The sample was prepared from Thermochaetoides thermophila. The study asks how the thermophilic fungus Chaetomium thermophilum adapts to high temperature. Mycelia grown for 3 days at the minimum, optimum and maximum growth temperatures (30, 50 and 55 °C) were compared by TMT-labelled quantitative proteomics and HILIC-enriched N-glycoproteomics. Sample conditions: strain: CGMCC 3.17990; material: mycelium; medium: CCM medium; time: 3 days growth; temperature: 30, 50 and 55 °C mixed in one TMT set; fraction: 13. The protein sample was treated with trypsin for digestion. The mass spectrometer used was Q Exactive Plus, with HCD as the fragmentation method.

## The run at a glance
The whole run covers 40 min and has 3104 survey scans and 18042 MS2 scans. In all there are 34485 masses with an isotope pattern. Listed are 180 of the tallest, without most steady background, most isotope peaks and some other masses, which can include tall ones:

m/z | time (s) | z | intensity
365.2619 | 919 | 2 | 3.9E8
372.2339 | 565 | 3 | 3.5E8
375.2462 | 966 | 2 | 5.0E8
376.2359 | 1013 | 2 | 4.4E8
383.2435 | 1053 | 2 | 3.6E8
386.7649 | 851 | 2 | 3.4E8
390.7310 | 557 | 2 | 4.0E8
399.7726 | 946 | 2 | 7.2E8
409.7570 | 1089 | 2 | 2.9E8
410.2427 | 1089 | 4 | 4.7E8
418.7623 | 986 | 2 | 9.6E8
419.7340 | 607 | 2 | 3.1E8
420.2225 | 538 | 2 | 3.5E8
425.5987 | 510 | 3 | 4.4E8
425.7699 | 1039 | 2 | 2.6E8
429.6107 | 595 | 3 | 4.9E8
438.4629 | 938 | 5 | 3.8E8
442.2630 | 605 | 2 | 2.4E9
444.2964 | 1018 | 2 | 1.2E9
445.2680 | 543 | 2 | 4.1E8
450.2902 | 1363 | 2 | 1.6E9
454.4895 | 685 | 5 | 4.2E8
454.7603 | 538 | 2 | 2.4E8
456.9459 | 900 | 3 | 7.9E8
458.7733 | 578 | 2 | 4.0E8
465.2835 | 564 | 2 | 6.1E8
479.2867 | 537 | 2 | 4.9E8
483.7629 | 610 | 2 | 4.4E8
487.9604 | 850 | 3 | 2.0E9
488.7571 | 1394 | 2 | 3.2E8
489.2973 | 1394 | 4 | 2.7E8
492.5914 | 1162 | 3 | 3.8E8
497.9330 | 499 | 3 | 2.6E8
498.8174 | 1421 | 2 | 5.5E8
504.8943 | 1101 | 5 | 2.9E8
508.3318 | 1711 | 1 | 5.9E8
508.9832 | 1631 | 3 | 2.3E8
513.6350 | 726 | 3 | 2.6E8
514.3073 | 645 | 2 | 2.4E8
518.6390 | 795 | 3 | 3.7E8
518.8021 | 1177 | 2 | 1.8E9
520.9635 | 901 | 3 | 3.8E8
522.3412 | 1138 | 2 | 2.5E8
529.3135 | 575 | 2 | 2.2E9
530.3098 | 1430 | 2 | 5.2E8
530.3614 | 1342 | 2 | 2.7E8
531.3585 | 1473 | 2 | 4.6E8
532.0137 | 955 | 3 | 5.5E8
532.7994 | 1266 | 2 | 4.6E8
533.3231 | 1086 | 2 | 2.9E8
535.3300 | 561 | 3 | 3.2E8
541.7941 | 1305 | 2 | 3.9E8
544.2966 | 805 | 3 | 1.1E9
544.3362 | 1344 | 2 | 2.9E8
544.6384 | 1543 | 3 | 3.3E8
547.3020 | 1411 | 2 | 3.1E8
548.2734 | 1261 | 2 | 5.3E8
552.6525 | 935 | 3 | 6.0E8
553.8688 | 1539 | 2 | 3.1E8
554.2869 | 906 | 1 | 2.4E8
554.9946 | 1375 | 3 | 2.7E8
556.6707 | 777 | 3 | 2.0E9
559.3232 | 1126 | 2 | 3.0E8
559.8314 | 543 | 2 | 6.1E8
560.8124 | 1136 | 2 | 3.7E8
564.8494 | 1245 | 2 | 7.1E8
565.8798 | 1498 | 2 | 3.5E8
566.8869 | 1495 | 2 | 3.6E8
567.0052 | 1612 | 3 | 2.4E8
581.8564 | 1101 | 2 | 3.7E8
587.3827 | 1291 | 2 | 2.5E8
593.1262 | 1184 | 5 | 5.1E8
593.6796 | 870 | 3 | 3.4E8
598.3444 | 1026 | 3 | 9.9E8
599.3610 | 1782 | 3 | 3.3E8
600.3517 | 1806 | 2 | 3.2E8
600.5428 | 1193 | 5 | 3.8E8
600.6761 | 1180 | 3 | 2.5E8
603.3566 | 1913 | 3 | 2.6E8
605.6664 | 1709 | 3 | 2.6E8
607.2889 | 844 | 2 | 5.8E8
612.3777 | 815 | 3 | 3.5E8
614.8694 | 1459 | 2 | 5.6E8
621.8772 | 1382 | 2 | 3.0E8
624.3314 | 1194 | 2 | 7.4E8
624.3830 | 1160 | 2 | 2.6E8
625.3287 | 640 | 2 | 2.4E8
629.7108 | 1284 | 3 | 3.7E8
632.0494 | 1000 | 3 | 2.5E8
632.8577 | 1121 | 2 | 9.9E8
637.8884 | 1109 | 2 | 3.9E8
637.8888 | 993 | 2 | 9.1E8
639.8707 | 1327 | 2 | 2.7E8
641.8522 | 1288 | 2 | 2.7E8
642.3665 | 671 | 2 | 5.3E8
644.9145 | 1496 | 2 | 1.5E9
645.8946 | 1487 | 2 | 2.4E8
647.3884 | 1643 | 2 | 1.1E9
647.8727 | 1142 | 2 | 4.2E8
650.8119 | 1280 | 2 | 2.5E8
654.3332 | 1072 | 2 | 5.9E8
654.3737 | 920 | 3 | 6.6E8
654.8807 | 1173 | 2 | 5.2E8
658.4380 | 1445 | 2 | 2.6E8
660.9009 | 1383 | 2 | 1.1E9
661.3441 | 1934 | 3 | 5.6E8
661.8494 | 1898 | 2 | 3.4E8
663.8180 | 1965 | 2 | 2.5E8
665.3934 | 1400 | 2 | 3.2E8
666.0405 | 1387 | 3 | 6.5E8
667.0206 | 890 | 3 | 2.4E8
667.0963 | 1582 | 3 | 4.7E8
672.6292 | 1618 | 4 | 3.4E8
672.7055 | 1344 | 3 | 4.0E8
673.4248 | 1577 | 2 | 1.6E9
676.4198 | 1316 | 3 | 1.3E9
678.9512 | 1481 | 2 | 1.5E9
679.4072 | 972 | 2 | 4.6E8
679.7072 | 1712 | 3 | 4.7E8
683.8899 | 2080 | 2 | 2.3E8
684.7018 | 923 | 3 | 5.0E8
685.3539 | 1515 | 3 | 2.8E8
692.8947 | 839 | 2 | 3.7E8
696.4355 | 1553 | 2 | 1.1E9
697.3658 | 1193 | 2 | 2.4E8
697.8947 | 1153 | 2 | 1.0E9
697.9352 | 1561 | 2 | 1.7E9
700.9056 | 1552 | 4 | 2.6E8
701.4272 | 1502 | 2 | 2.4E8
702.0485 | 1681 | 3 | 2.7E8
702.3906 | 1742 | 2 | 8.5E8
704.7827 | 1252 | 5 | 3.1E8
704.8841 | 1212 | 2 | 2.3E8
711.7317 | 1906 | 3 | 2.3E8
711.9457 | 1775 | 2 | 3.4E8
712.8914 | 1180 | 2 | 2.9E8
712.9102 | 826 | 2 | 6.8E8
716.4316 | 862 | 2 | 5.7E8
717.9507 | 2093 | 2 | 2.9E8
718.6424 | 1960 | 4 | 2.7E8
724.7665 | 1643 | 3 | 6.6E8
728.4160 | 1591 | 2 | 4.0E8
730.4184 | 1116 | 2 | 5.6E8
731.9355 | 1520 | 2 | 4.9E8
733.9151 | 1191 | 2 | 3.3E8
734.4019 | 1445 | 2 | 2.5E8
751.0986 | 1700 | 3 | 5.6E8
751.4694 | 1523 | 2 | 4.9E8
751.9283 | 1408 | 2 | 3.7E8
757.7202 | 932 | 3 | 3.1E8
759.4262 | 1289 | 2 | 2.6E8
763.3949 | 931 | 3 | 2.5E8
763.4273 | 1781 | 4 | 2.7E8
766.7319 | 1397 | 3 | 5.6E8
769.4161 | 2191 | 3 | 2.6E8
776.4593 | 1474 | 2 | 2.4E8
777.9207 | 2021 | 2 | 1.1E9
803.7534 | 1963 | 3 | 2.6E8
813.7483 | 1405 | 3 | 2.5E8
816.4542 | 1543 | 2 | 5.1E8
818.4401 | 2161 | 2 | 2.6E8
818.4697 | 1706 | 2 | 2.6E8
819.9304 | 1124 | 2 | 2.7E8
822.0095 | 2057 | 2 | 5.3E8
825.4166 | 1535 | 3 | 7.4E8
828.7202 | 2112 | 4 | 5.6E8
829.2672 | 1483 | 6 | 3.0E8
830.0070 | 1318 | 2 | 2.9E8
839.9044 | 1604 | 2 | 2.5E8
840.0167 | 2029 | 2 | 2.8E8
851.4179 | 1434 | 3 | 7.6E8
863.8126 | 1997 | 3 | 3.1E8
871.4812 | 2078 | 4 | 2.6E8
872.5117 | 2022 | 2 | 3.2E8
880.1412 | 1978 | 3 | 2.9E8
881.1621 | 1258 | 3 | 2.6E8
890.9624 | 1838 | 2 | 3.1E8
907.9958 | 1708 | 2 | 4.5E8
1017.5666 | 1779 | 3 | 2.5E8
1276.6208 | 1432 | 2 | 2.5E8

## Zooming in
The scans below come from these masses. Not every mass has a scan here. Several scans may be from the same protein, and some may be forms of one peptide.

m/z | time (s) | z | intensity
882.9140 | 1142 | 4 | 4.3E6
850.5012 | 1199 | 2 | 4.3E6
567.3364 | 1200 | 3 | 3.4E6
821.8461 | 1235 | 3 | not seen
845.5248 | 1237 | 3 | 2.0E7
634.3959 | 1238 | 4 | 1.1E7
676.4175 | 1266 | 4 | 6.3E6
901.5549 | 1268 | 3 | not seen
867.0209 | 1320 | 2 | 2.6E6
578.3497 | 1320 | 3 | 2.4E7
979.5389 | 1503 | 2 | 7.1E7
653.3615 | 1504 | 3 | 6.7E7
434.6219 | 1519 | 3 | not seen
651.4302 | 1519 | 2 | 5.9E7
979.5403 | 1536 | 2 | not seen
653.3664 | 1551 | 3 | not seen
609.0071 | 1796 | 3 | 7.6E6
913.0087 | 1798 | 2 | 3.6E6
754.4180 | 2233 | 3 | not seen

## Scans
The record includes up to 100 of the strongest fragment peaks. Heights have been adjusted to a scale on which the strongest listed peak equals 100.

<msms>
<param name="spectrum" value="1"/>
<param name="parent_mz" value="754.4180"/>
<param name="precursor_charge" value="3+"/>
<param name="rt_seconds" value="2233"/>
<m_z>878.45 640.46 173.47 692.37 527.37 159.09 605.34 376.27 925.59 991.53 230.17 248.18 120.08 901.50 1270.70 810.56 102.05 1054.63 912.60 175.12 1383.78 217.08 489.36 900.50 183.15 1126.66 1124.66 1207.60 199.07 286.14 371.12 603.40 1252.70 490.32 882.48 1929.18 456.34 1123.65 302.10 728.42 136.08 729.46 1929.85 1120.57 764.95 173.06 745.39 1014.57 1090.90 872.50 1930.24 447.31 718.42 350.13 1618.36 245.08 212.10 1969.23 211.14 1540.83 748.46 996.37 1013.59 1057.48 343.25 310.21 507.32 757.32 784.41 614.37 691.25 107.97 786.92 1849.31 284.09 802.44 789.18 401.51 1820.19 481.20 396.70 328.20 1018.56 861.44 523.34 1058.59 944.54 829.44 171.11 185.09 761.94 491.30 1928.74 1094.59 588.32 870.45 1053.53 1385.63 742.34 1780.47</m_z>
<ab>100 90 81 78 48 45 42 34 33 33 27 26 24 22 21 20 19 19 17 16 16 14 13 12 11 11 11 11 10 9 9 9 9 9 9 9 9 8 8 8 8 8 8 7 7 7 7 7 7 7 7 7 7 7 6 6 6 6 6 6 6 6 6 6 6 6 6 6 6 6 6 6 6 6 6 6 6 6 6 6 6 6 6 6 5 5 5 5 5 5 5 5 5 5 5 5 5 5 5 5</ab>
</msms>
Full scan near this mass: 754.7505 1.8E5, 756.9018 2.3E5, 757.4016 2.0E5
Sequences that fit: {"[+229.1629]-LLALIGDESELWSPYGLR": "99%"}
From: Mannosyl-oligosaccharide glucosidase (CTHT_0061620, G0SFD1, Chaetomium thermophilum)
Peak labels: y1+ (175.12) | y5+ (605.34) | y6+ (692.37) | y7+ (878.45) | y8+ (991.53) | y9+ (1120.57) | y10+ (1207.60) | b1+ (343.25) | b2+ (456.34) | b3+ (527.37) | b4+ (640.46) | b6+ (810.56) | b7+ (925.59) | b8+ (1054.63) | b10+ (1270.70) | b11+ (1383.78) | y3-NH3+ (328.20) | y5-NH3+ (588.32) | b9-H2O+ (1123.65) | b10-H2O+ (1252.70) | int. IG (171.11) | int. GD (173.06) | int. SP (185.09) | int. ES-H2O (199.07) | int. ES (217.08) | int. DE (245.08) | int. GDE-H2O (284.09) | int. IGD (286.14) | int. GDE (302.10) | imm E (102.05) | imm Y (136.08) | imm W (159.09) | cleaved tag (230.17) | b9-H2O+ 13C (1124.66)

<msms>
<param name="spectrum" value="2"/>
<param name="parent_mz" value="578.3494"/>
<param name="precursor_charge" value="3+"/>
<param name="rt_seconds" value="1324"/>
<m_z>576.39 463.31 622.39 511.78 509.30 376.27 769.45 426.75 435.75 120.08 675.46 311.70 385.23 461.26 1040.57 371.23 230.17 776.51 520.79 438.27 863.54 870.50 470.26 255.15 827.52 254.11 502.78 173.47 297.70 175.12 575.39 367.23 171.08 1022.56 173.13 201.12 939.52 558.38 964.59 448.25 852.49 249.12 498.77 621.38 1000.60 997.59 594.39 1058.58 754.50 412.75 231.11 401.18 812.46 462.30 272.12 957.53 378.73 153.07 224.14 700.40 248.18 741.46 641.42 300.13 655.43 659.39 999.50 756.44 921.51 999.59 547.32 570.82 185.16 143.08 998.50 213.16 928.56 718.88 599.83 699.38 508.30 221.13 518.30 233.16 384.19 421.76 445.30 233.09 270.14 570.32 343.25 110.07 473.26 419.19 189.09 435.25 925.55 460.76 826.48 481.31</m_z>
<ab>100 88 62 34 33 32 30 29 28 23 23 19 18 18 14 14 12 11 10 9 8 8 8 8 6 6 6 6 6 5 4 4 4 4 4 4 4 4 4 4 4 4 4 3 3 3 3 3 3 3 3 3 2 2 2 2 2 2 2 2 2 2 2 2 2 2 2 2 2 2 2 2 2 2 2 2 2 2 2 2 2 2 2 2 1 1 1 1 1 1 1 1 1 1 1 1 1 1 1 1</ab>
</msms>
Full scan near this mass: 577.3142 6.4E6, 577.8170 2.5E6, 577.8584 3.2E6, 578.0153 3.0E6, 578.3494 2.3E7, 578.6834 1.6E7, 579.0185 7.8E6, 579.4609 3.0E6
Sequences that fit: {"[+229.1629]-HAALFTSTVLSK[+229.1629]": "99%"}
From: Thiamine thiazole synthase (CTHT_0017160, G0S2G6, Chaetomium thermophilum)
Peak labels: y1+ (376.27) | y2+ (463.31) | y3+ (576.39) | y4+ (675.46) | y5+ (776.51) | y6+ (863.54) | y7+ (964.59) | b1+ (367.23) | b2+ (438.27) | b3+ (509.30) | b3++ (255.15) | b4+ (622.39) | b4++ (311.70) | b5+ (769.45) | b5++ (385.23) | b6+ (870.50) | b6++ (435.75) | b7+ (957.53) | b8+ (1058.58) | y2-H2O+ (445.30) | y3-H2O+ (558.38) | y8-H2O++ (547.32) | b6-H2O+ (852.49) | b6-H2O++ (426.75) | b7-H2O+ (939.52) | b7-H2O++ (470.26) | b8-H2O+ (1040.57) | b8-H2O++ (520.79) | b9-H2O++ (570.32) | a3+ (481.31) | a4+ (594.39) | a5+ (741.46) | int. AA (143.08) | int. TS-H2O (171.08) | int. TV-CO (173.13) | int. VL-CO (185.16) | int. TS (189.09) | int. TV (201.12) | int. VL (213.16) | int. FT-CO (221.13) | int. FT-H2O (231.11) | int. FT (249.12) | imm H (110.07) | imm F (120.08) | cleaved tag (230.17) | b9-H2O++ 13C (570.82)
Probable second peptide in the scan: [+229.1629]-LLGQLPER [z=2] - y1+ (175.12) | b4+ (641.42) | y6+ (699.38) | b5+ (754.50) | y7+ (812.46)

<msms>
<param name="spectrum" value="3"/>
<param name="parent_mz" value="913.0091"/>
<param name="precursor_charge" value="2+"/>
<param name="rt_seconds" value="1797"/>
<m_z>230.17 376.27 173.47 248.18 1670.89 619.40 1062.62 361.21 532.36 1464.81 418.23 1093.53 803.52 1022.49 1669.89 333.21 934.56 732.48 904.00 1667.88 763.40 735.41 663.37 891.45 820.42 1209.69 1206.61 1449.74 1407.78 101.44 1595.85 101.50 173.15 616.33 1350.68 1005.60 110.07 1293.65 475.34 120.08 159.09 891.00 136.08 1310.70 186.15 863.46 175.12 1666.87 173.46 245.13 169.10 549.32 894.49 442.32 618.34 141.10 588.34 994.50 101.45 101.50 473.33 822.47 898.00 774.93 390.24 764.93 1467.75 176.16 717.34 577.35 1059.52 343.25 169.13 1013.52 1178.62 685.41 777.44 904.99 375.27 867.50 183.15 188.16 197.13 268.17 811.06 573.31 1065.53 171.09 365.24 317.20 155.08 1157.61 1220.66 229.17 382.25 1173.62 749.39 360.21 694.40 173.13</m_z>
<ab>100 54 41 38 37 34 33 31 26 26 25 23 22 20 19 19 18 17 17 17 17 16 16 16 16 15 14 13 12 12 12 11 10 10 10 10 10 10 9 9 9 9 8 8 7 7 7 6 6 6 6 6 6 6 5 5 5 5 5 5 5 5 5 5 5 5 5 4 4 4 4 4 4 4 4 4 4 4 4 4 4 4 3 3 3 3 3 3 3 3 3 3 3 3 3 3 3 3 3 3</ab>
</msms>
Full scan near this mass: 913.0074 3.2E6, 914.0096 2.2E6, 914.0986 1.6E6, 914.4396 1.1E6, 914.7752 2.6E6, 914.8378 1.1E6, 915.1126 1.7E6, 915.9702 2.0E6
Sequences that fit: {"[+229.1629]-MGPTFGAMALSGVK[+229.1629]": "99%"}
From: Thiamine thiazole synthase (CTHT_0017160, G0S2G6, Chaetomium thermophilum)
Peak labels: y1+ (376.27) | y2+ (475.34) | y3+ (532.36) | y4+ (619.40) | y5+ (732.48) | y6+ (803.52) | y7+ (934.56) | y8+ (1005.60) | y9+ (1062.62) | y10+ (1209.69) | y12+ (1407.78) | y13+ (1464.81) | b1+ (361.21) | b2+ (418.23) | b4+ (616.33) | b5+ (763.40) | b6+ (820.42) | b7+ (891.45) | b8+ (1022.49) | b9+ (1093.53) | b10+ (1206.61) | b11+ (1293.65) | b12+ (1350.68) | b13+ (1449.74) | a1+ (333.21) | a2+ (390.24) | a4+ (588.34) | a5+ (735.41) | a7+ (863.46) | a8+ (994.50) | a10+ (1178.62) | p-H2O++ (904.00) | int. GP (155.08) | imm F (120.08) | cleaved tag (230.17)

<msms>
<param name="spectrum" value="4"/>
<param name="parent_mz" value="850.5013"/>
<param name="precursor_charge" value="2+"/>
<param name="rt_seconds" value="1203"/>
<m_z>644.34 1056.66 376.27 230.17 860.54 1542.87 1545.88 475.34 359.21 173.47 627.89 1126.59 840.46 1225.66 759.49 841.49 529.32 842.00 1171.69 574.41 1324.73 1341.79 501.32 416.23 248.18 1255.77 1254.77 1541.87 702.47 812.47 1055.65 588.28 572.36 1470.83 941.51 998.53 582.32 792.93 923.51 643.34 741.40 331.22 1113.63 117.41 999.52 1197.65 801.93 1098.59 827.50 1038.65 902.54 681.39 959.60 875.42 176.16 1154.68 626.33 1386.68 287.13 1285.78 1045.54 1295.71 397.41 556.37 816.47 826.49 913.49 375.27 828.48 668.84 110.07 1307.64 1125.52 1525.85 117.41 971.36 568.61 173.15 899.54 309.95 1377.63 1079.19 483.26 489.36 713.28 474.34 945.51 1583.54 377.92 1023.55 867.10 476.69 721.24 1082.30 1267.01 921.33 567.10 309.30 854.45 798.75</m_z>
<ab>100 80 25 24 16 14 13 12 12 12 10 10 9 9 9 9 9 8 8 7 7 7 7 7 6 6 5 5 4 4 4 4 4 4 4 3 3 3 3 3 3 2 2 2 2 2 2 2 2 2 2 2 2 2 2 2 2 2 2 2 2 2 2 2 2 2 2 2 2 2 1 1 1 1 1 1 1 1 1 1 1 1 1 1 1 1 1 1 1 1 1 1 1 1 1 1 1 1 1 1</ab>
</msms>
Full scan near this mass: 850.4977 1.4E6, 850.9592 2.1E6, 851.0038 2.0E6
Sequences that fit: {"[+229.1629]-EGIDPVTGQVVK[+229.1629]": "99%"}
From: Plasma membrane channel protein (CTHT_0032840, G0S5G1, Chaetomium thermophilum)
Peak labels: y1+ (376.27) | y2+ (475.34) | y3+ (574.41) | y4+ (702.47) | y5+ (759.49) | y6+ (860.54) | y7+ (959.60) | y8+ (1056.66) | y9+ (1171.69) | y11+ (1341.79) | b1+ (359.21) | b2+ (416.23) | b3+ (529.32) | b4+ (644.34) | b5+ (741.40) | b6+ (840.46) | b7+ (941.51) | b8+ (998.53) | b9+ (1126.59) | b10+ (1225.66) | b11+ (1324.73) | y8-H2O+ (1038.65) | b4-H2O+ (626.33) | b7-H2O+ (923.51) | a1+ (331.22) | a3+ (501.32) | a6+ (812.47) | a9+ (1098.59) | p-H2O++ (841.49) | int. TGQ (287.13) | int. PVTGQ (483.26) | int. PVTGQV (582.32) | cleaved tag (230.17)

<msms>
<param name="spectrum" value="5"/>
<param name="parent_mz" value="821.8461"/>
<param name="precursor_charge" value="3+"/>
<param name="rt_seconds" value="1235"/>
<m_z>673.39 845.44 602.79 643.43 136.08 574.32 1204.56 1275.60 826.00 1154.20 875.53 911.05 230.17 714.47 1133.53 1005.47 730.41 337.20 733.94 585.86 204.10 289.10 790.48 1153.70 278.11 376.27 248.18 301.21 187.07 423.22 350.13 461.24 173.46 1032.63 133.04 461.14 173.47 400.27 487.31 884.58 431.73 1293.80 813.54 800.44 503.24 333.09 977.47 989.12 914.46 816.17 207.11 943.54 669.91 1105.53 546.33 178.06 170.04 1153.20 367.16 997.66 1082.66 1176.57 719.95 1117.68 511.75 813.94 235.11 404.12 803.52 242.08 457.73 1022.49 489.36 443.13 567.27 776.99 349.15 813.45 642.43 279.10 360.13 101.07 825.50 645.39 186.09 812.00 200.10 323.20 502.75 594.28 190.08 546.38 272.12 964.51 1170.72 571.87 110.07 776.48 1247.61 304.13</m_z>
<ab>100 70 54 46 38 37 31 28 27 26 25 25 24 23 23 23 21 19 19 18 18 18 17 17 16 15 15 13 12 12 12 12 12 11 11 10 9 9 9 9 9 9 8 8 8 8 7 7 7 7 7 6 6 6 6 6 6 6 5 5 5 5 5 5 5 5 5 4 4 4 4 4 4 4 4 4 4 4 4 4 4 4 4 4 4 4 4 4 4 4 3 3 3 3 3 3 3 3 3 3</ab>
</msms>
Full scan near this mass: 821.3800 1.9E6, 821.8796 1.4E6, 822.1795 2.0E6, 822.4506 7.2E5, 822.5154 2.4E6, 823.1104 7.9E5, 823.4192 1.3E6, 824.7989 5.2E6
Sequences that fit: {"[+229.1629]-AVSPTQK[+229.1629]PAQLAVAPGLK[+229.1629]": "99%"}
From: Thiamine thiazole synthase (CTHT_0017160, G0S2G6, Chaetomium thermophilum)
Peak labels: y1+ (376.27) | y2+ (489.36) | y3+ (546.38) | y4+ (643.43) | y5+ (714.47) | y6+ (813.54) | y7+ (884.58) | y8+ (997.66) | y11+ (1293.80) | y15++ (989.12) | y16++ (1032.63) | b1+ (301.21) | b2+ (400.27) | b3+ (487.31) | b7+ (1170.72) | b7++ (585.86) | b9++ (669.91) | b10++ (733.94) | b11++ (790.48) | b12++ (826.00) | b13++ (875.53) | b14++ (911.05) | b7-NH3+ (1153.70) | p-NH3+++ (816.17) | imm Q (101.07) | cleaved tag (230.17)

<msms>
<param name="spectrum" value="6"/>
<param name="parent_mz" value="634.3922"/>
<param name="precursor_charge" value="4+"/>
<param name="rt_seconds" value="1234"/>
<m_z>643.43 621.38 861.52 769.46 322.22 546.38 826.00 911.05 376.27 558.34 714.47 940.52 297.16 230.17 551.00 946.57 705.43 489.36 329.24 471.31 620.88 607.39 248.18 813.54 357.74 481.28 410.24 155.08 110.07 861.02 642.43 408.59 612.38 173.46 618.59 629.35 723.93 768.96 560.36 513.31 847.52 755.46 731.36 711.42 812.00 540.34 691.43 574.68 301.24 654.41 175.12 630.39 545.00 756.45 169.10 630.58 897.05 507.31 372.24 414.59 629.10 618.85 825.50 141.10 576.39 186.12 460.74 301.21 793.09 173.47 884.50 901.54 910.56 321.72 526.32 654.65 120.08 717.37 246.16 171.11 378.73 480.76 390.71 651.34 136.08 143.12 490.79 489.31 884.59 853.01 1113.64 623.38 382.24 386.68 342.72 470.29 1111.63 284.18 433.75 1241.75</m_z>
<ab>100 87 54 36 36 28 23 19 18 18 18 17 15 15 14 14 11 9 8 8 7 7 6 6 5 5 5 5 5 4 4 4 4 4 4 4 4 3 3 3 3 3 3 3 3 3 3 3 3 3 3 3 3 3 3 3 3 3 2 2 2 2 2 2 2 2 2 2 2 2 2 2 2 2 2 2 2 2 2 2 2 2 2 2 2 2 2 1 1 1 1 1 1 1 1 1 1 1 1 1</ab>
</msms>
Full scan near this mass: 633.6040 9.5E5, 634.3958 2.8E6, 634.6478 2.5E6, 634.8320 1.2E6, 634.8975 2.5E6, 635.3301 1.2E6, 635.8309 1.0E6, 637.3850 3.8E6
Relative to scan 5, this peptide measures about 71.02 Da heavier. Recurring here: scan 5's b1+, y1+, y2+, y3+, y4+, y5+ and y6+. Moved by the same mass, divided by the ion's charge: scan 5's b3+ to 558.34 (b4+ here), b7+ to 1241.75 (b8+ here), b7++ to 621.38 (b8++ here), b9++ to 705.43 (b10++ here), b10++ to 769.46 (b11++ here).
Sequences that fit: {"[+229.1629]-AAVSPTQK[+229.1629]PAQLAVAPGLK[+229.1629]": "99%"}
From: Thiamine thiazole synthase (CTHT_0017160, G0S2G6, Chaetomium thermophilum)
Peak labels: y1+ (376.27) | y2+ (489.36) | y3+ (546.38) | y4+ (643.43) | y4++ (322.22) | y5+ (714.47) | y5++ (357.74) | y6+ (813.54) | b1+ (301.21) | b2+ (372.24) | b3+ (471.31) | b4+ (558.34) | b6+ (756.45) | b7+ (884.50) | b8+ (1241.75) | b8++ (621.38) | b10++ (705.43) | b11++ (769.46) | b12++ (826.00) | b13++ (861.52) | b14++ (911.05) | b15++ (946.57) | b4-H2O+ (540.34) | b8-H2O++ (612.38) | b13-NH3++ (853.01) | int. PA-CO (141.10) | int. AV-CO (143.12) | int. PG (155.08) | int. PA (169.10) | int. AV (171.11) | int. PAQ (297.16) | int. PAQL (410.24) | int. PAQLA (481.28) | int. QK[+229.1629]PA (654.41) | cleaved tag (230.17)

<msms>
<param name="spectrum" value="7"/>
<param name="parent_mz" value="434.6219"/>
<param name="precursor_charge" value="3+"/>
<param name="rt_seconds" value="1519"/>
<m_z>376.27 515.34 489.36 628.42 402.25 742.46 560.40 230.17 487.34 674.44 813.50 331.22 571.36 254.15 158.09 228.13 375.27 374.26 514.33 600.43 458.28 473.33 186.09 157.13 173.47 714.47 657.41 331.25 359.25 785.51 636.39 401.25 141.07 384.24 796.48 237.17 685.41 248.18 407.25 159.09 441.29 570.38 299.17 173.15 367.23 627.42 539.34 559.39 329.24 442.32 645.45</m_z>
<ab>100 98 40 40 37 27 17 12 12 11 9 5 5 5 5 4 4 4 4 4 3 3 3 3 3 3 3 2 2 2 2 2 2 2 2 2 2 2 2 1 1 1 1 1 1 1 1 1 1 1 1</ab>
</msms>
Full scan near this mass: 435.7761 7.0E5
Sequences that fit: {"[+229.1629]-TALLNAIK[+229.1629]": "99%"}
From: SANT SWI3, ADA2, N-coR and TFIIIB'' DNA-binding domain-containing protein (CTHT_0072500, G0SFX6, Chaetomium thermophilum)
Peak labels: y1+ (376.27) | y2+ (489.36) | y3+ (560.40) | y4+ (674.44) | b1+ (331.22) | b2+ (402.25) | b3+ (515.34) | b4+ (628.42) | b5+ (742.46) | b6+ (813.50) | y1-NH3+ (359.25) | y4-NH3+ (657.41) | b2-H2O+ (384.24) | b6-NH3+ (796.48) | a2+ (374.26) | a3+ (487.34) | a4+ (600.43) | a5+ (714.47) | a6+ (785.51) | int. NA-CO (158.09) | int. NA (186.09) | int. LN (228.13) | int. LNA (299.17) | cleaved tag (230.17)

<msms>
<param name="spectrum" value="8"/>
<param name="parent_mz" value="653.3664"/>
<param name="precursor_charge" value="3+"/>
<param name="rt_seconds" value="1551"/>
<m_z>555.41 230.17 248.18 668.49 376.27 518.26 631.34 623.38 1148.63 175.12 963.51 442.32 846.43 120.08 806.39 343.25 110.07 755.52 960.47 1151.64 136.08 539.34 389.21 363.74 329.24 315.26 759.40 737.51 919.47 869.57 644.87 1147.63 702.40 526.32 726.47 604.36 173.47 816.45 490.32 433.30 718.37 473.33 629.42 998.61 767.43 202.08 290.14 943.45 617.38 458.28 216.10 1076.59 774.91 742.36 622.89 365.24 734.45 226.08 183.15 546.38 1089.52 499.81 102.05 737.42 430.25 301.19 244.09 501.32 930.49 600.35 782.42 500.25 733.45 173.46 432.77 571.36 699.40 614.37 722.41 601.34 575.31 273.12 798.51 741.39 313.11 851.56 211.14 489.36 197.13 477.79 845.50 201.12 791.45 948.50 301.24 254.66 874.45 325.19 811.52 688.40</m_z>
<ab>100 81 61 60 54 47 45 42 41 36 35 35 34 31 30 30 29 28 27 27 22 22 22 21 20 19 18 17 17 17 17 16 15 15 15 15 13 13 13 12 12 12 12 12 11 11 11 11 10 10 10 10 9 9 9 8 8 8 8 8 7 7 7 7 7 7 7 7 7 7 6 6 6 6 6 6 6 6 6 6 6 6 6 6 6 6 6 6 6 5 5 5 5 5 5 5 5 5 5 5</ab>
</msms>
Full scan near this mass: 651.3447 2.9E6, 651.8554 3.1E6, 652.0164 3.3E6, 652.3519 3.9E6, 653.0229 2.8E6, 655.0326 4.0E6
Sequences that fit: {"[+229.1629]-VILLSNENSQIEVDR": "90%"}
From: E3 ubiquitin ligase complex SCF subunit (CTHT_0027110, G0S6W5, Chaetomium thermophilum)
Peak labels: y1+ (175.12) | y2+ (290.14) | y3+ (389.21) | y4+ (518.26) | y5+ (631.34) | y6+ (759.40) | y7+ (846.43) | y8+ (960.47) | y9+ (1089.52) | b1+ (329.24) | b2+ (442.32) | b3+ (555.41) | b4+ (668.49) | b5+ (755.52) | b6+ (869.57) | b7+ (998.61) | y2-NH3+ (273.12) | y4-H2O+ (500.25) | y6-H2O+ (741.39) | y8-NH3+ (943.45) | b5-H2O+ (737.51) | b6-H2O+ (851.56) | a1+ (301.24) | imm E (102.05) | cleaved tag (230.17)

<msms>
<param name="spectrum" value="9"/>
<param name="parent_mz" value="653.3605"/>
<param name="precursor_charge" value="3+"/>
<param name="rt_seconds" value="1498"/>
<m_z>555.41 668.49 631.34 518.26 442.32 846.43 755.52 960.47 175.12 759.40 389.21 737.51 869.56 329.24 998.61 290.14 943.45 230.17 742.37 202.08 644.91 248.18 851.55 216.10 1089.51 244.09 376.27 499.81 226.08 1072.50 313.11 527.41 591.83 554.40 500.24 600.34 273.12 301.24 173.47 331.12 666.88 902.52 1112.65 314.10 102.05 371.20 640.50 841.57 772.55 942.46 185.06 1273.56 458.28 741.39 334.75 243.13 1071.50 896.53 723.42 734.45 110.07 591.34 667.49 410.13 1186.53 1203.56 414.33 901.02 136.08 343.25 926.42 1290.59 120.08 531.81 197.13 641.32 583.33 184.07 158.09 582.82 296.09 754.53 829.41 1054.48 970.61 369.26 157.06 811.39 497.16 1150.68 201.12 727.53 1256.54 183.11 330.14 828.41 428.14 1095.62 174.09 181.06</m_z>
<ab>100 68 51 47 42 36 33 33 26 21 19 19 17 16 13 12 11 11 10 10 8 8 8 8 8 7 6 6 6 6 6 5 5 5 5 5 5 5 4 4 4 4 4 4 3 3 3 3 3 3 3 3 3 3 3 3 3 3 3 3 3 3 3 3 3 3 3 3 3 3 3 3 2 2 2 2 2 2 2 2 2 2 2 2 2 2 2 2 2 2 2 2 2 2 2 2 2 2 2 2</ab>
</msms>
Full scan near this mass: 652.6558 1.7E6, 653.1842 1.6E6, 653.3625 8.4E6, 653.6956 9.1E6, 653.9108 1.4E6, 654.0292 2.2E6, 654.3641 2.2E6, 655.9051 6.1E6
The same precursor as scan 8. The peaks in common include that scan's y2+, y3+, y4+, y5+, y6+, y7+, y8+ and y9+.
Sequences that fit: {"[+229.1629]-VILLSNENSQIEVDR": "99%"}
From: E3 ubiquitin ligase complex SCF subunit (CTHT_0027110, G0S6W5, Chaetomium thermophilum)
Peak labels: y1+ (175.12) | y2+ (290.14) | y3+ (389.21) | y4+ (518.26) | y5+ (631.34) | y6+ (759.40) | y7+ (846.43) | y8+ (960.47) | y9+ (1089.51) | y10+ (1203.56) | y11+ (1290.59) | b1+ (329.24) | b2+ (442.32) | b3+ (555.41) | b4+ (668.49) | b5+ (755.52) | b6+ (869.56) | b7+ (998.61) | b8+ (1112.65) | y1-NH3+ (158.09) | y2-NH3+ (273.12) | y4-H2O+ (500.24) | y6-H2O+ (741.39) | y6-NH3+ (742.37) | y7-H2O+ (828.41) | y7-NH3+ (829.41) | y8-H2O+ (942.46) | y8-NH3+ (943.45) | y9-H2O+ (1071.50) | y9-NH3+ (1072.50) | y10-NH3+ (1186.53) | y11-NH3+ (1273.56) | b5-H2O+ (737.51) | b6-H2O+ (851.55) | b8-NH3+ (1095.62) | a1+ (301.24) | a2+ (414.33) | a3+ (527.41) | a4+ (640.50) | a5+ (727.53) | a6+ (841.57) | a7+ (970.61) | int. SN-CO (174.09) | int. LS-H2O (183.11) | int. SN-H2O (184.07) | int. LS (201.12) | int. SN (202.08) | int. SQ (216.10) | int. NE-H2O (226.08) | int. IE (243.13) | int. NE (244.09) | int. SNE-H2O (313.11) | int. NSQ (330.14) | int. SNE (331.12) | imm E (102.05) | cleaved tag (230.17)

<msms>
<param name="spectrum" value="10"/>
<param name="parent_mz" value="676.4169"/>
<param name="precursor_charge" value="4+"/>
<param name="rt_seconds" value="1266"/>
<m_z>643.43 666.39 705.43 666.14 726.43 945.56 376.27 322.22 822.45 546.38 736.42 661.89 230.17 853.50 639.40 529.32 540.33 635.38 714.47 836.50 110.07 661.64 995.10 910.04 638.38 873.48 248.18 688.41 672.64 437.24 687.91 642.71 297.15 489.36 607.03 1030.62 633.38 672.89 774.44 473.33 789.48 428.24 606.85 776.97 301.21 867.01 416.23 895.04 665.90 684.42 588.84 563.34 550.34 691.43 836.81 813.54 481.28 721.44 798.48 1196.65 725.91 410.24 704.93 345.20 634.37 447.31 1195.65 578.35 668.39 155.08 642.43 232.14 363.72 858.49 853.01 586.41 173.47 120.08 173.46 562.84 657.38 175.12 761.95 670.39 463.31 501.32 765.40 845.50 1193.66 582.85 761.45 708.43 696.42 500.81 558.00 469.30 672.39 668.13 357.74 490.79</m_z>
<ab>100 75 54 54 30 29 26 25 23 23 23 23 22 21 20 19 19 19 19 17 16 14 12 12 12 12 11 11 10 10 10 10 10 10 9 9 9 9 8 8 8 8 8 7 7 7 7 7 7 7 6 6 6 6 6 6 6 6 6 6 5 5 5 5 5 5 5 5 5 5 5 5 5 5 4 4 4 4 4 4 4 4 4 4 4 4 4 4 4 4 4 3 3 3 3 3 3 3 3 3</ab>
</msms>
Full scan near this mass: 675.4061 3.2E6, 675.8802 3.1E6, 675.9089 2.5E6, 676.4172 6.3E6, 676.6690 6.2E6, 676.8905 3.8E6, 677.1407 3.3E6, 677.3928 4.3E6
Relative to scan 6, the neutral mass is about 168.10 Da heavier. Recurring here: scan 6's y1+, y2+, y3+, y4+, y4++, y5+, y5++ and y6+. Moved by the same mass, divided by the ion's charge: scan 6's b2+ to 540.33 (b4+ here), b3+ to 639.40 (b5+ here), b4+ to 726.43 (b6+ here), b8++ to 705.43 (b10++ here), b10++ to 789.48 (b12++ here).
Sequences that fit: {"[+229.1629]-APAAVSPTQK[+229.1629]PAQLAVAPGLK[+229.1629]": "99%"}
From: Thiamine thiazole synthase (CTHT_0017160, G0S2G6, Chaetomium thermophilum)
Peak labels: y1+ (376.27) | y2+ (489.36) | y3+ (546.38) | y4+ (643.43) | y4++ (322.22) | y5+ (714.47) | y5++ (357.74) | y6+ (813.54) | b1+ (301.21) | b3+ (469.30) | b4+ (540.33) | b5+ (639.40) | b6+ (726.43) | b10++ (705.43) | b12++ (789.48) | b13++ (853.50) | b14++ (910.04) | b15++ (945.56) | b16++ (995.10) | b17++ (1030.62) | b6-H2O+ (708.43) | b10-H2O++ (696.42) | int. PAQ (297.15) | int. PAQL (410.24) | int. PAQLA (481.28) | int. PTQK[+229.1629] (684.42) | cleaved tag (230.17)

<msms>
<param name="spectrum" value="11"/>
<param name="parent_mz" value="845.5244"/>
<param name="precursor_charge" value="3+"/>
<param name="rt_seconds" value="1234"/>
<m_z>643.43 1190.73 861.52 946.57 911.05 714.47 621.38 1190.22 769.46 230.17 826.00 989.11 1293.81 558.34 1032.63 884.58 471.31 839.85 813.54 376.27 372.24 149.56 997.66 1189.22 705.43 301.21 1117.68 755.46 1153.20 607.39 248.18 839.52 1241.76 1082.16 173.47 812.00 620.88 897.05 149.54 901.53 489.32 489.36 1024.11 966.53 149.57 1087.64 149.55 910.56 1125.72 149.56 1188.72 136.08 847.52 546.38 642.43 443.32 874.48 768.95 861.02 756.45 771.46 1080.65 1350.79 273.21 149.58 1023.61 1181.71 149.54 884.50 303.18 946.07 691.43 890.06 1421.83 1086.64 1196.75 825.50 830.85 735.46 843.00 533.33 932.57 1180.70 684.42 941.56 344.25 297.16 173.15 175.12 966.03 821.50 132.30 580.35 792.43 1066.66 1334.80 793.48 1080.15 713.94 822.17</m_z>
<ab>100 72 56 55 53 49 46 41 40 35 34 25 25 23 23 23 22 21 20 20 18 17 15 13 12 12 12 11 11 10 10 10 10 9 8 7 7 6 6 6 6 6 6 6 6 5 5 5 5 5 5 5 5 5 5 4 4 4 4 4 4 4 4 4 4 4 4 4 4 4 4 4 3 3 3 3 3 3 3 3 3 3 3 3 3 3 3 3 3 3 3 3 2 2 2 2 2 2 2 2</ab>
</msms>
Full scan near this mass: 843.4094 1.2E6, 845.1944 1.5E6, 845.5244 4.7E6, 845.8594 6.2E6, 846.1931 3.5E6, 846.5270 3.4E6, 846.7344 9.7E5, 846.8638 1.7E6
The same neutral mass as scan 6, at another charge and at about the same time. Recurring here: that scan's b14++, b15++, y1+, y2+, y3+, y4+, y5+ and y6+.
Sequences that fit: {"[+229.1629]-AAVSPTQK[+229.1629]PAQLAVAPGLK[+229.1629]": "99%"}
From: Thiamine thiazole synthase (CTHT_0017160, G0S2G6, Chaetomium thermophilum)
Peak labels: y1+ (376.27) | y2+ (489.36) | y3+ (546.38) | y4+ (643.43) | y5+ (714.47) | y6+ (813.54) | y7+ (884.58) | y8+ (997.66) | y9+ (1125.72) | y10+ (1196.75) | y11+ (1293.81) | y13++ (890.06) | y15++ (989.11) | y16++ (1032.63) | y17++ (1082.16) | y18++ (1117.68) | b1+ (301.21) | b2+ (372.24) | b3+ (471.31) | b4+ (558.34) | b7+ (884.50) | b8+ (1241.76) | b8++ (621.38) | b10++ (705.43) | b11++ (769.46) | b12++ (826.00) | b13++ (861.52) | b14++ (911.05) | b15++ (946.57) | b17++ (1023.61) | b18++ (1080.15) | y16-NH3++ (1024.11) | a1+ (273.21) | a2+ (344.25) | a3+ (443.32) | p-H2O+++ (839.52) | p-NH3+++ (839.85) | int. PAQ (297.16) | int. PAQLAV (580.35) | int. PTQK[+229.1629] (684.42) | cleaved tag (230.17) | b18++ 13C (1080.65)

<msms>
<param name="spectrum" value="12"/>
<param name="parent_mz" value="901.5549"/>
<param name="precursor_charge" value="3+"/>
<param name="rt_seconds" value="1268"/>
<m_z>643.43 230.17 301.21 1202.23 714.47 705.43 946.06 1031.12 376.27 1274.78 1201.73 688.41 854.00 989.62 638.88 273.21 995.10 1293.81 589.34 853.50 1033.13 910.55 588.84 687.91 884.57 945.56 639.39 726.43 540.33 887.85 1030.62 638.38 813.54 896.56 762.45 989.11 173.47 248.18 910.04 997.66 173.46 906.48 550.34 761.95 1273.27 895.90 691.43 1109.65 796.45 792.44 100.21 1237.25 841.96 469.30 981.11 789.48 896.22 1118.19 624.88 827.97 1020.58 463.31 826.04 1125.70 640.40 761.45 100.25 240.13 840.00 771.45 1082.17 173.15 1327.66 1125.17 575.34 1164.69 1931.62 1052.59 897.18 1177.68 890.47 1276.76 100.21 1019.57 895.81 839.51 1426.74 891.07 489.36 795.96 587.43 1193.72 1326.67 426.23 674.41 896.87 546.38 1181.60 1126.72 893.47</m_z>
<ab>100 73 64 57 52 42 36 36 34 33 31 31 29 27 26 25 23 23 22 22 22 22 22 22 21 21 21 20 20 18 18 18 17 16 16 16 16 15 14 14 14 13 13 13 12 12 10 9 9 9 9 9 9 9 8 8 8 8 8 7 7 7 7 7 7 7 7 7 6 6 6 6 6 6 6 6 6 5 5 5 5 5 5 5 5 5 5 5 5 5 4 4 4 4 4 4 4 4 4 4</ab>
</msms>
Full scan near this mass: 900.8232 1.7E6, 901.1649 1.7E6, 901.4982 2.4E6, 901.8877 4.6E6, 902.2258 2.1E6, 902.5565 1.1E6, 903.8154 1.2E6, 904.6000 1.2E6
Same neutral mass as scan 10, in a different charge state and at about the same time. Recurring here: that scan's b16++, b17++, y1+, y2+, y3+, y4+, y5+ and y6+.
Sequences that fit: {"[+229.1629]-APAAVSPTQK[+229.1629]PAQLAVAPGLK[+229.1629]": "99%"}
From: Thiamine thiazole synthase (CTHT_0017160, G0S2G6, Chaetomium thermophilum)
Peak labels: y1+ (376.27) | y2+ (489.36) | y3+ (546.38) | y4+ (643.43) | y5+ (714.47) | y6+ (813.54) | y7+ (884.57) | y8+ (997.66) | y11+ (1293.81) | y12++ (826.04) | y15++ (989.11) | y17++ (1082.17) | y20++ (1201.73) | b1+ (301.21) | b3+ (469.30) | b4+ (540.33) | b6+ (726.43) | b9+ (1052.59) | b10++ (705.43) | b12++ (789.48) | b13++ (853.50) | b14++ (910.04) | b15++ (945.56) | b16++ (995.10) | b17++ (1030.62) | a1+ (273.21) | int. PAA (240.13) | int. PAAVS (426.23) | cleaved tag (230.17) | b13++ 13C (854.00) | b14++ 13C (910.55) | b15++ 13C (946.06) | y15++ 13C (989.62) | b17++ 13C (1031.12) | y20++ 13C (1202.23)
Probable second peptide in the scan: [+229.1629]-K[+229.1629]GPYGSQVVFC[+57.0215]INNQSSK[+229.1629] [z=3] - y2+ (463.31) | y3+ (550.34) | y5+ (792.44) | y6+ (906.48) | y7+ (1019.57) | y9+ (1326.67)

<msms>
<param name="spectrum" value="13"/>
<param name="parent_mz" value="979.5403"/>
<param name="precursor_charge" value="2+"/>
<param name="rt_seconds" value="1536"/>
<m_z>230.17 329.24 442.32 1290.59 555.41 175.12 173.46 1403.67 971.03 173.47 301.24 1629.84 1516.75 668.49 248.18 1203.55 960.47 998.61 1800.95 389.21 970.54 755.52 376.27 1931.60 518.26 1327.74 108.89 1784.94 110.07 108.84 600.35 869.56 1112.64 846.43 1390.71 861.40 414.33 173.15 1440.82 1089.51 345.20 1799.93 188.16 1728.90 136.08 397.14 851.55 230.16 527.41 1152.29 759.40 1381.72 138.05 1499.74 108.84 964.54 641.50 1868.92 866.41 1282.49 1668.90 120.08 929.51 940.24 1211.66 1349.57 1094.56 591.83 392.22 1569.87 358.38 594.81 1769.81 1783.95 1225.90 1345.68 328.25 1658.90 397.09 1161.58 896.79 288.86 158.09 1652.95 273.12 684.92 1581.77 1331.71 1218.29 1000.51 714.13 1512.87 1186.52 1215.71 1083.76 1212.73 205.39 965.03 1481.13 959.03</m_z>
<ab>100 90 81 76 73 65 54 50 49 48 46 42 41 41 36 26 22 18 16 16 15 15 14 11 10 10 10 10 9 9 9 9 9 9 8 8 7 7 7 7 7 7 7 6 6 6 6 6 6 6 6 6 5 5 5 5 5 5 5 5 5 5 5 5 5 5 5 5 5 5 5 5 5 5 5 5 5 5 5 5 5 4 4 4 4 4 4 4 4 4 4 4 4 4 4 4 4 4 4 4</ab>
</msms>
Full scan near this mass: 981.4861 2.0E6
Same neutral mass as scan 9, in a different charge state. Recurring here: scan 9's y3+, y4+, y6+, y7+, y8+, y9+, y10+ and y11+.
Sequences that fit: {"[+229.1629]-VILLSNENSQIEVDR": "99%"}
From: E3 ubiquitin ligase complex SCF subunit (CTHT_0027110, G0S6W5, Chaetomium thermophilum)
Peak labels: y1+ (175.12) | y3+ (389.21) | y4+ (518.26) | y6+ (759.40) | y7+ (846.43) | y8+ (960.47) | y9+ (1089.51) | y10+ (1203.55) | y11+ (1290.59) | y12+ (1403.67) | y13+ (1516.75) | y14+ (1629.84) | b1+ (329.24) | b2+ (442.32) | b3+ (555.41) | b4+ (668.49) | b5+ (755.52) | b6+ (869.56) | b8+ (1112.64) | b10+ (1327.74) | b11+ (1440.82) | b12+ (1569.87) | b14+ (1783.95) | y1-NH3+ (158.09) | y2-NH3+ (273.12) | y10-NH3+ (1186.52) | y13-NH3+ (1499.74) | b6-H2O+ (851.55) | a1+ (301.24) | a2+ (414.33) | a3+ (527.41) | p-H2O++ (970.54) | p-NH3++ (971.03) | cleaved tag (230.17) | b14+ 13C (1784.94)

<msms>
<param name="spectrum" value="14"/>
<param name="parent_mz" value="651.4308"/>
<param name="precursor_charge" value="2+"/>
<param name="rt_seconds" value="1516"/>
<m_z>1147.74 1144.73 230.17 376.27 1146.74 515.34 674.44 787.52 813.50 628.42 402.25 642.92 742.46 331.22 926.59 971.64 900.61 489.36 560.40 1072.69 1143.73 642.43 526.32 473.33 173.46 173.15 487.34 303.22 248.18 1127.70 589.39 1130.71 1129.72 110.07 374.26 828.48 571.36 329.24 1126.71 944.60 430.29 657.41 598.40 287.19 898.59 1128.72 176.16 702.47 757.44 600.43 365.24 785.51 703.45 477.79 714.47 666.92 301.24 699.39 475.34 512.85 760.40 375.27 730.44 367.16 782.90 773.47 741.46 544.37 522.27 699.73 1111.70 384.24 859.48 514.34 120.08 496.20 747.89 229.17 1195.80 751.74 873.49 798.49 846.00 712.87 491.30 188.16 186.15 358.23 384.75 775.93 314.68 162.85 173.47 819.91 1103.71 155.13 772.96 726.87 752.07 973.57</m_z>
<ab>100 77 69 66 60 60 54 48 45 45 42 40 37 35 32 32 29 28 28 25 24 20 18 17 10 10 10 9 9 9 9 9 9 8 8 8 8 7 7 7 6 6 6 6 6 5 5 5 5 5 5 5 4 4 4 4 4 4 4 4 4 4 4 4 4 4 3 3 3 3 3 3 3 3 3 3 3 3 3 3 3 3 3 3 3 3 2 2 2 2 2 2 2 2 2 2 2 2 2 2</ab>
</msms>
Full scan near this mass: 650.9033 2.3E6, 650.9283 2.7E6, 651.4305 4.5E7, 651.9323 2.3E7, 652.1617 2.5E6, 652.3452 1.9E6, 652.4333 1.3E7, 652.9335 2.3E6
Same neutral mass as scan 7, at another charge and at about the same time. Shared peaks include scan 7's b3+, b4+, b5+, b6+, y1+, y2+, y3+ and y4+.
Sequences that fit: {"[+229.1629]-TALLNAIK[+229.1629]": "99%"}
From: SANT SWI3, ADA2, N-coR and TFIIIB'' DNA-binding domain-containing protein (CTHT_0072500, G0SFX6, Chaetomium thermophilum)
Peak labels: y1+ (376.27) | y2+ (489.36) | y3+ (560.40) | y4+ (674.44) | y5+ (787.52) | y6+ (900.61) | y7+ (971.64) | b1+ (331.22) | b2+ (402.25) | b3+ (515.34) | b4+ (628.42) | b5+ (742.46) | b6+ (813.50) | b7+ (926.59) | y4-NH3+ (657.41) | b2-H2O+ (384.24) | a1+ (303.22) | a2+ (374.26) | a3+ (487.34) | a4+ (600.43) | a5+ (714.47) | a6+ (785.51) | a7+ (898.59) | p-H2O++ (642.43) | p-NH3++ (642.92) | cleaved tag (230.17)

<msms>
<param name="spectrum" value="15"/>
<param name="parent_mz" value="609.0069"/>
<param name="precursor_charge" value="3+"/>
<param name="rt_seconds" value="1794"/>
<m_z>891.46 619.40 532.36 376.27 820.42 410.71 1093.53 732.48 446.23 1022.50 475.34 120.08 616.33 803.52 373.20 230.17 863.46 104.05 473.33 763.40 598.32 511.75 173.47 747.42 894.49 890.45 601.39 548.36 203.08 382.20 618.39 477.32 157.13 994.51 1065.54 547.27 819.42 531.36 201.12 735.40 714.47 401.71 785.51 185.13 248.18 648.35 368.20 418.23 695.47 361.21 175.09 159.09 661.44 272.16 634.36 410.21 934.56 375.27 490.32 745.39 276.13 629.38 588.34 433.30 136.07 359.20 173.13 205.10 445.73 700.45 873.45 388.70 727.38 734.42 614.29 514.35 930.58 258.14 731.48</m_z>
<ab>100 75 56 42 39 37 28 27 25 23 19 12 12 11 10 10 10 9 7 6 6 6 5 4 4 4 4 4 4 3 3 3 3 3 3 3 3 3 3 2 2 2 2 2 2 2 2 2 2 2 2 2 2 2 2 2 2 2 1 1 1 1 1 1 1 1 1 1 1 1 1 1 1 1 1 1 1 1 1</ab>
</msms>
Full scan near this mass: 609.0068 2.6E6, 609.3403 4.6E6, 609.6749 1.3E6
Same neutral mass as scan 3, in a different charge state and at about the same time. The peaks in common include that scan's b9+, y1+, y2+, y3+, y4+, y5+, y6+ and y7+.
Sequences that fit: {"[+229.1629]-MGPTFGAMALSGVK[+229.1629]": "99%"}
From: Thiamine thiazole synthase (CTHT_0017160, G0S2G6, Chaetomium thermophilum)
Peak labels: y1+ (376.27) | y2+ (475.34) | y3+ (532.36) | y4+ (619.40) | y5+ (732.48) | y6+ (803.52) | y7+ (934.56) | b1+ (361.21) | b2+ (418.23) | b4+ (616.33) | b5+ (763.40) | b6+ (820.42) | b7+ (891.46) | b8+ (1022.50) | b9+ (1093.53) | y3-H2O+ (514.35) | y4-H2O+ (601.39) | y5-H2O+ (714.47) | y6-H2O+ (785.51) | b4-H2O+ (598.32) | b5-H2O+ (745.39) | b7-H2O+ (873.45) | a4+ (588.34) | a5+ (735.40) | a7+ (863.46) | a8+ (994.51) | a9+ (1065.54) | int. AL-CO (157.13) | int. LS-CO (173.13) | int. AM-CO (175.09) | int. AL (185.13) | int. LS (201.12) | int. AM (203.08) | int. FG (205.10) | int. LSG (258.14) | int. ALS (272.16) | int. FGA (276.13) | imm M (104.05) | imm F (120.08) | cleaved tag (230.17)

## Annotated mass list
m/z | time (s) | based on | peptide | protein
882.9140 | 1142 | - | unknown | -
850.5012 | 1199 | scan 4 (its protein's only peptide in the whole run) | [+229.1629]-EGIDPVTGQVVK[+229.1629] | Plasma membrane channel protein (G0S5G1) (rests on one peptide)
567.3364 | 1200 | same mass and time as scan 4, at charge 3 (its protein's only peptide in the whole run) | [+229.1629]-EGIDPVTGQVVK[+229.1629] | Plasma membrane channel protein (G0S5G1) (rests on one peptide)
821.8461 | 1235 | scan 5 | [+229.1629]-AVSPTQK[+229.1629]PAQLAVAPGLK[+229.1629] | Thiamine thiazole synthase (G0S2G6)
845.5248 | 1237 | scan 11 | [+229.1629]-AAVSPTQK[+229.1629]PAQLAVAPGLK[+229.1629] | Thiamine thiazole synthase (G0S2G6)
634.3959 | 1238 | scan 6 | [+229.1629]-AAVSPTQK[+229.1629]PAQLAVAPGLK[+229.1629] | Thiamine thiazole synthase (G0S2G6)
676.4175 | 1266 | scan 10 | [+229.1629]-APAAVSPTQK[+229.1629]PAQLAVAPGLK[+229.1629] | Thiamine thiazole synthase (G0S2G6)
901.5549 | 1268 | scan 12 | [+229.1629]-APAAVSPTQK[+229.1629]PAQLAVAPGLK[+229.1629] | Thiamine thiazole synthase (G0S2G6)
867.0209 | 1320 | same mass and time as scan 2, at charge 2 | [+229.1629]-HAALFTSTVLSK[+229.1629] | Thiamine thiazole synthase (G0S2G6)
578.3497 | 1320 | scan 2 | [+229.1629]-HAALFTSTVLSK[+229.1629] | Thiamine thiazole synthase (G0S2G6)
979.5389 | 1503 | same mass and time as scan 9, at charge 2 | [+229.1629]-VILLSNENSQIEVDR | E3 ubiquitin ligase complex SCF subunit (G0S6W5)
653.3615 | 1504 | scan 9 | [+229.1629]-VILLSNENSQIEVDR | E3 ubiquitin ligase complex SCF subunit (G0S6W5)
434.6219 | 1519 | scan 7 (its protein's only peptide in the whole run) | [+229.1629]-TALLNAIK[+229.1629] | SANT SWI3, ADA2, N-coR and TFIIIB'' DNA-binding domain-containing protein (G0SFX6) (rests on one peptide)
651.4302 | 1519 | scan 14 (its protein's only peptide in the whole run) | [+229.1629]-TALLNAIK[+229.1629] | SANT SWI3, ADA2, N-coR and TFIIIB'' DNA-binding domain-containing protein (G0SFX6) (rests on one peptide)
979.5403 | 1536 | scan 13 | [+229.1629]-VILLSNENSQIEVDR | E3 ubiquitin ligase complex SCF subunit (G0S6W5)
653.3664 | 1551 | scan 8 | [+229.1629]-VILLSNENSQIEVDR | E3 ubiquitin ligase complex SCF subunit (G0S6W5)
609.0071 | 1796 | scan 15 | [+229.1629]-MGPTFGAMALSGVK[+229.1629] | Thiamine thiazole synthase (G0S2G6)
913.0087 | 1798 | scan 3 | [+229.1629]-MGPTFGAMALSGVK[+229.1629] | Thiamine thiazole synthase (G0S2G6)
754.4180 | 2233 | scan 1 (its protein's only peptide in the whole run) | [+229.1629]-LLALIGDESELWSPYGLR | Mannosyl-oligosaccharide glucosidase (G0SFD1) (rests on one peptide)

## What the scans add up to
- Scans 2, 3, 5, 6, 10, 11, 12 and 15: 5 peptides of Thiamine thiazole synthase (CTHT_0017160, G0S2G6, Chaetomium thermophilum). These scans cover residues 2-22, 158-169 and 299-312 of its 330 residues.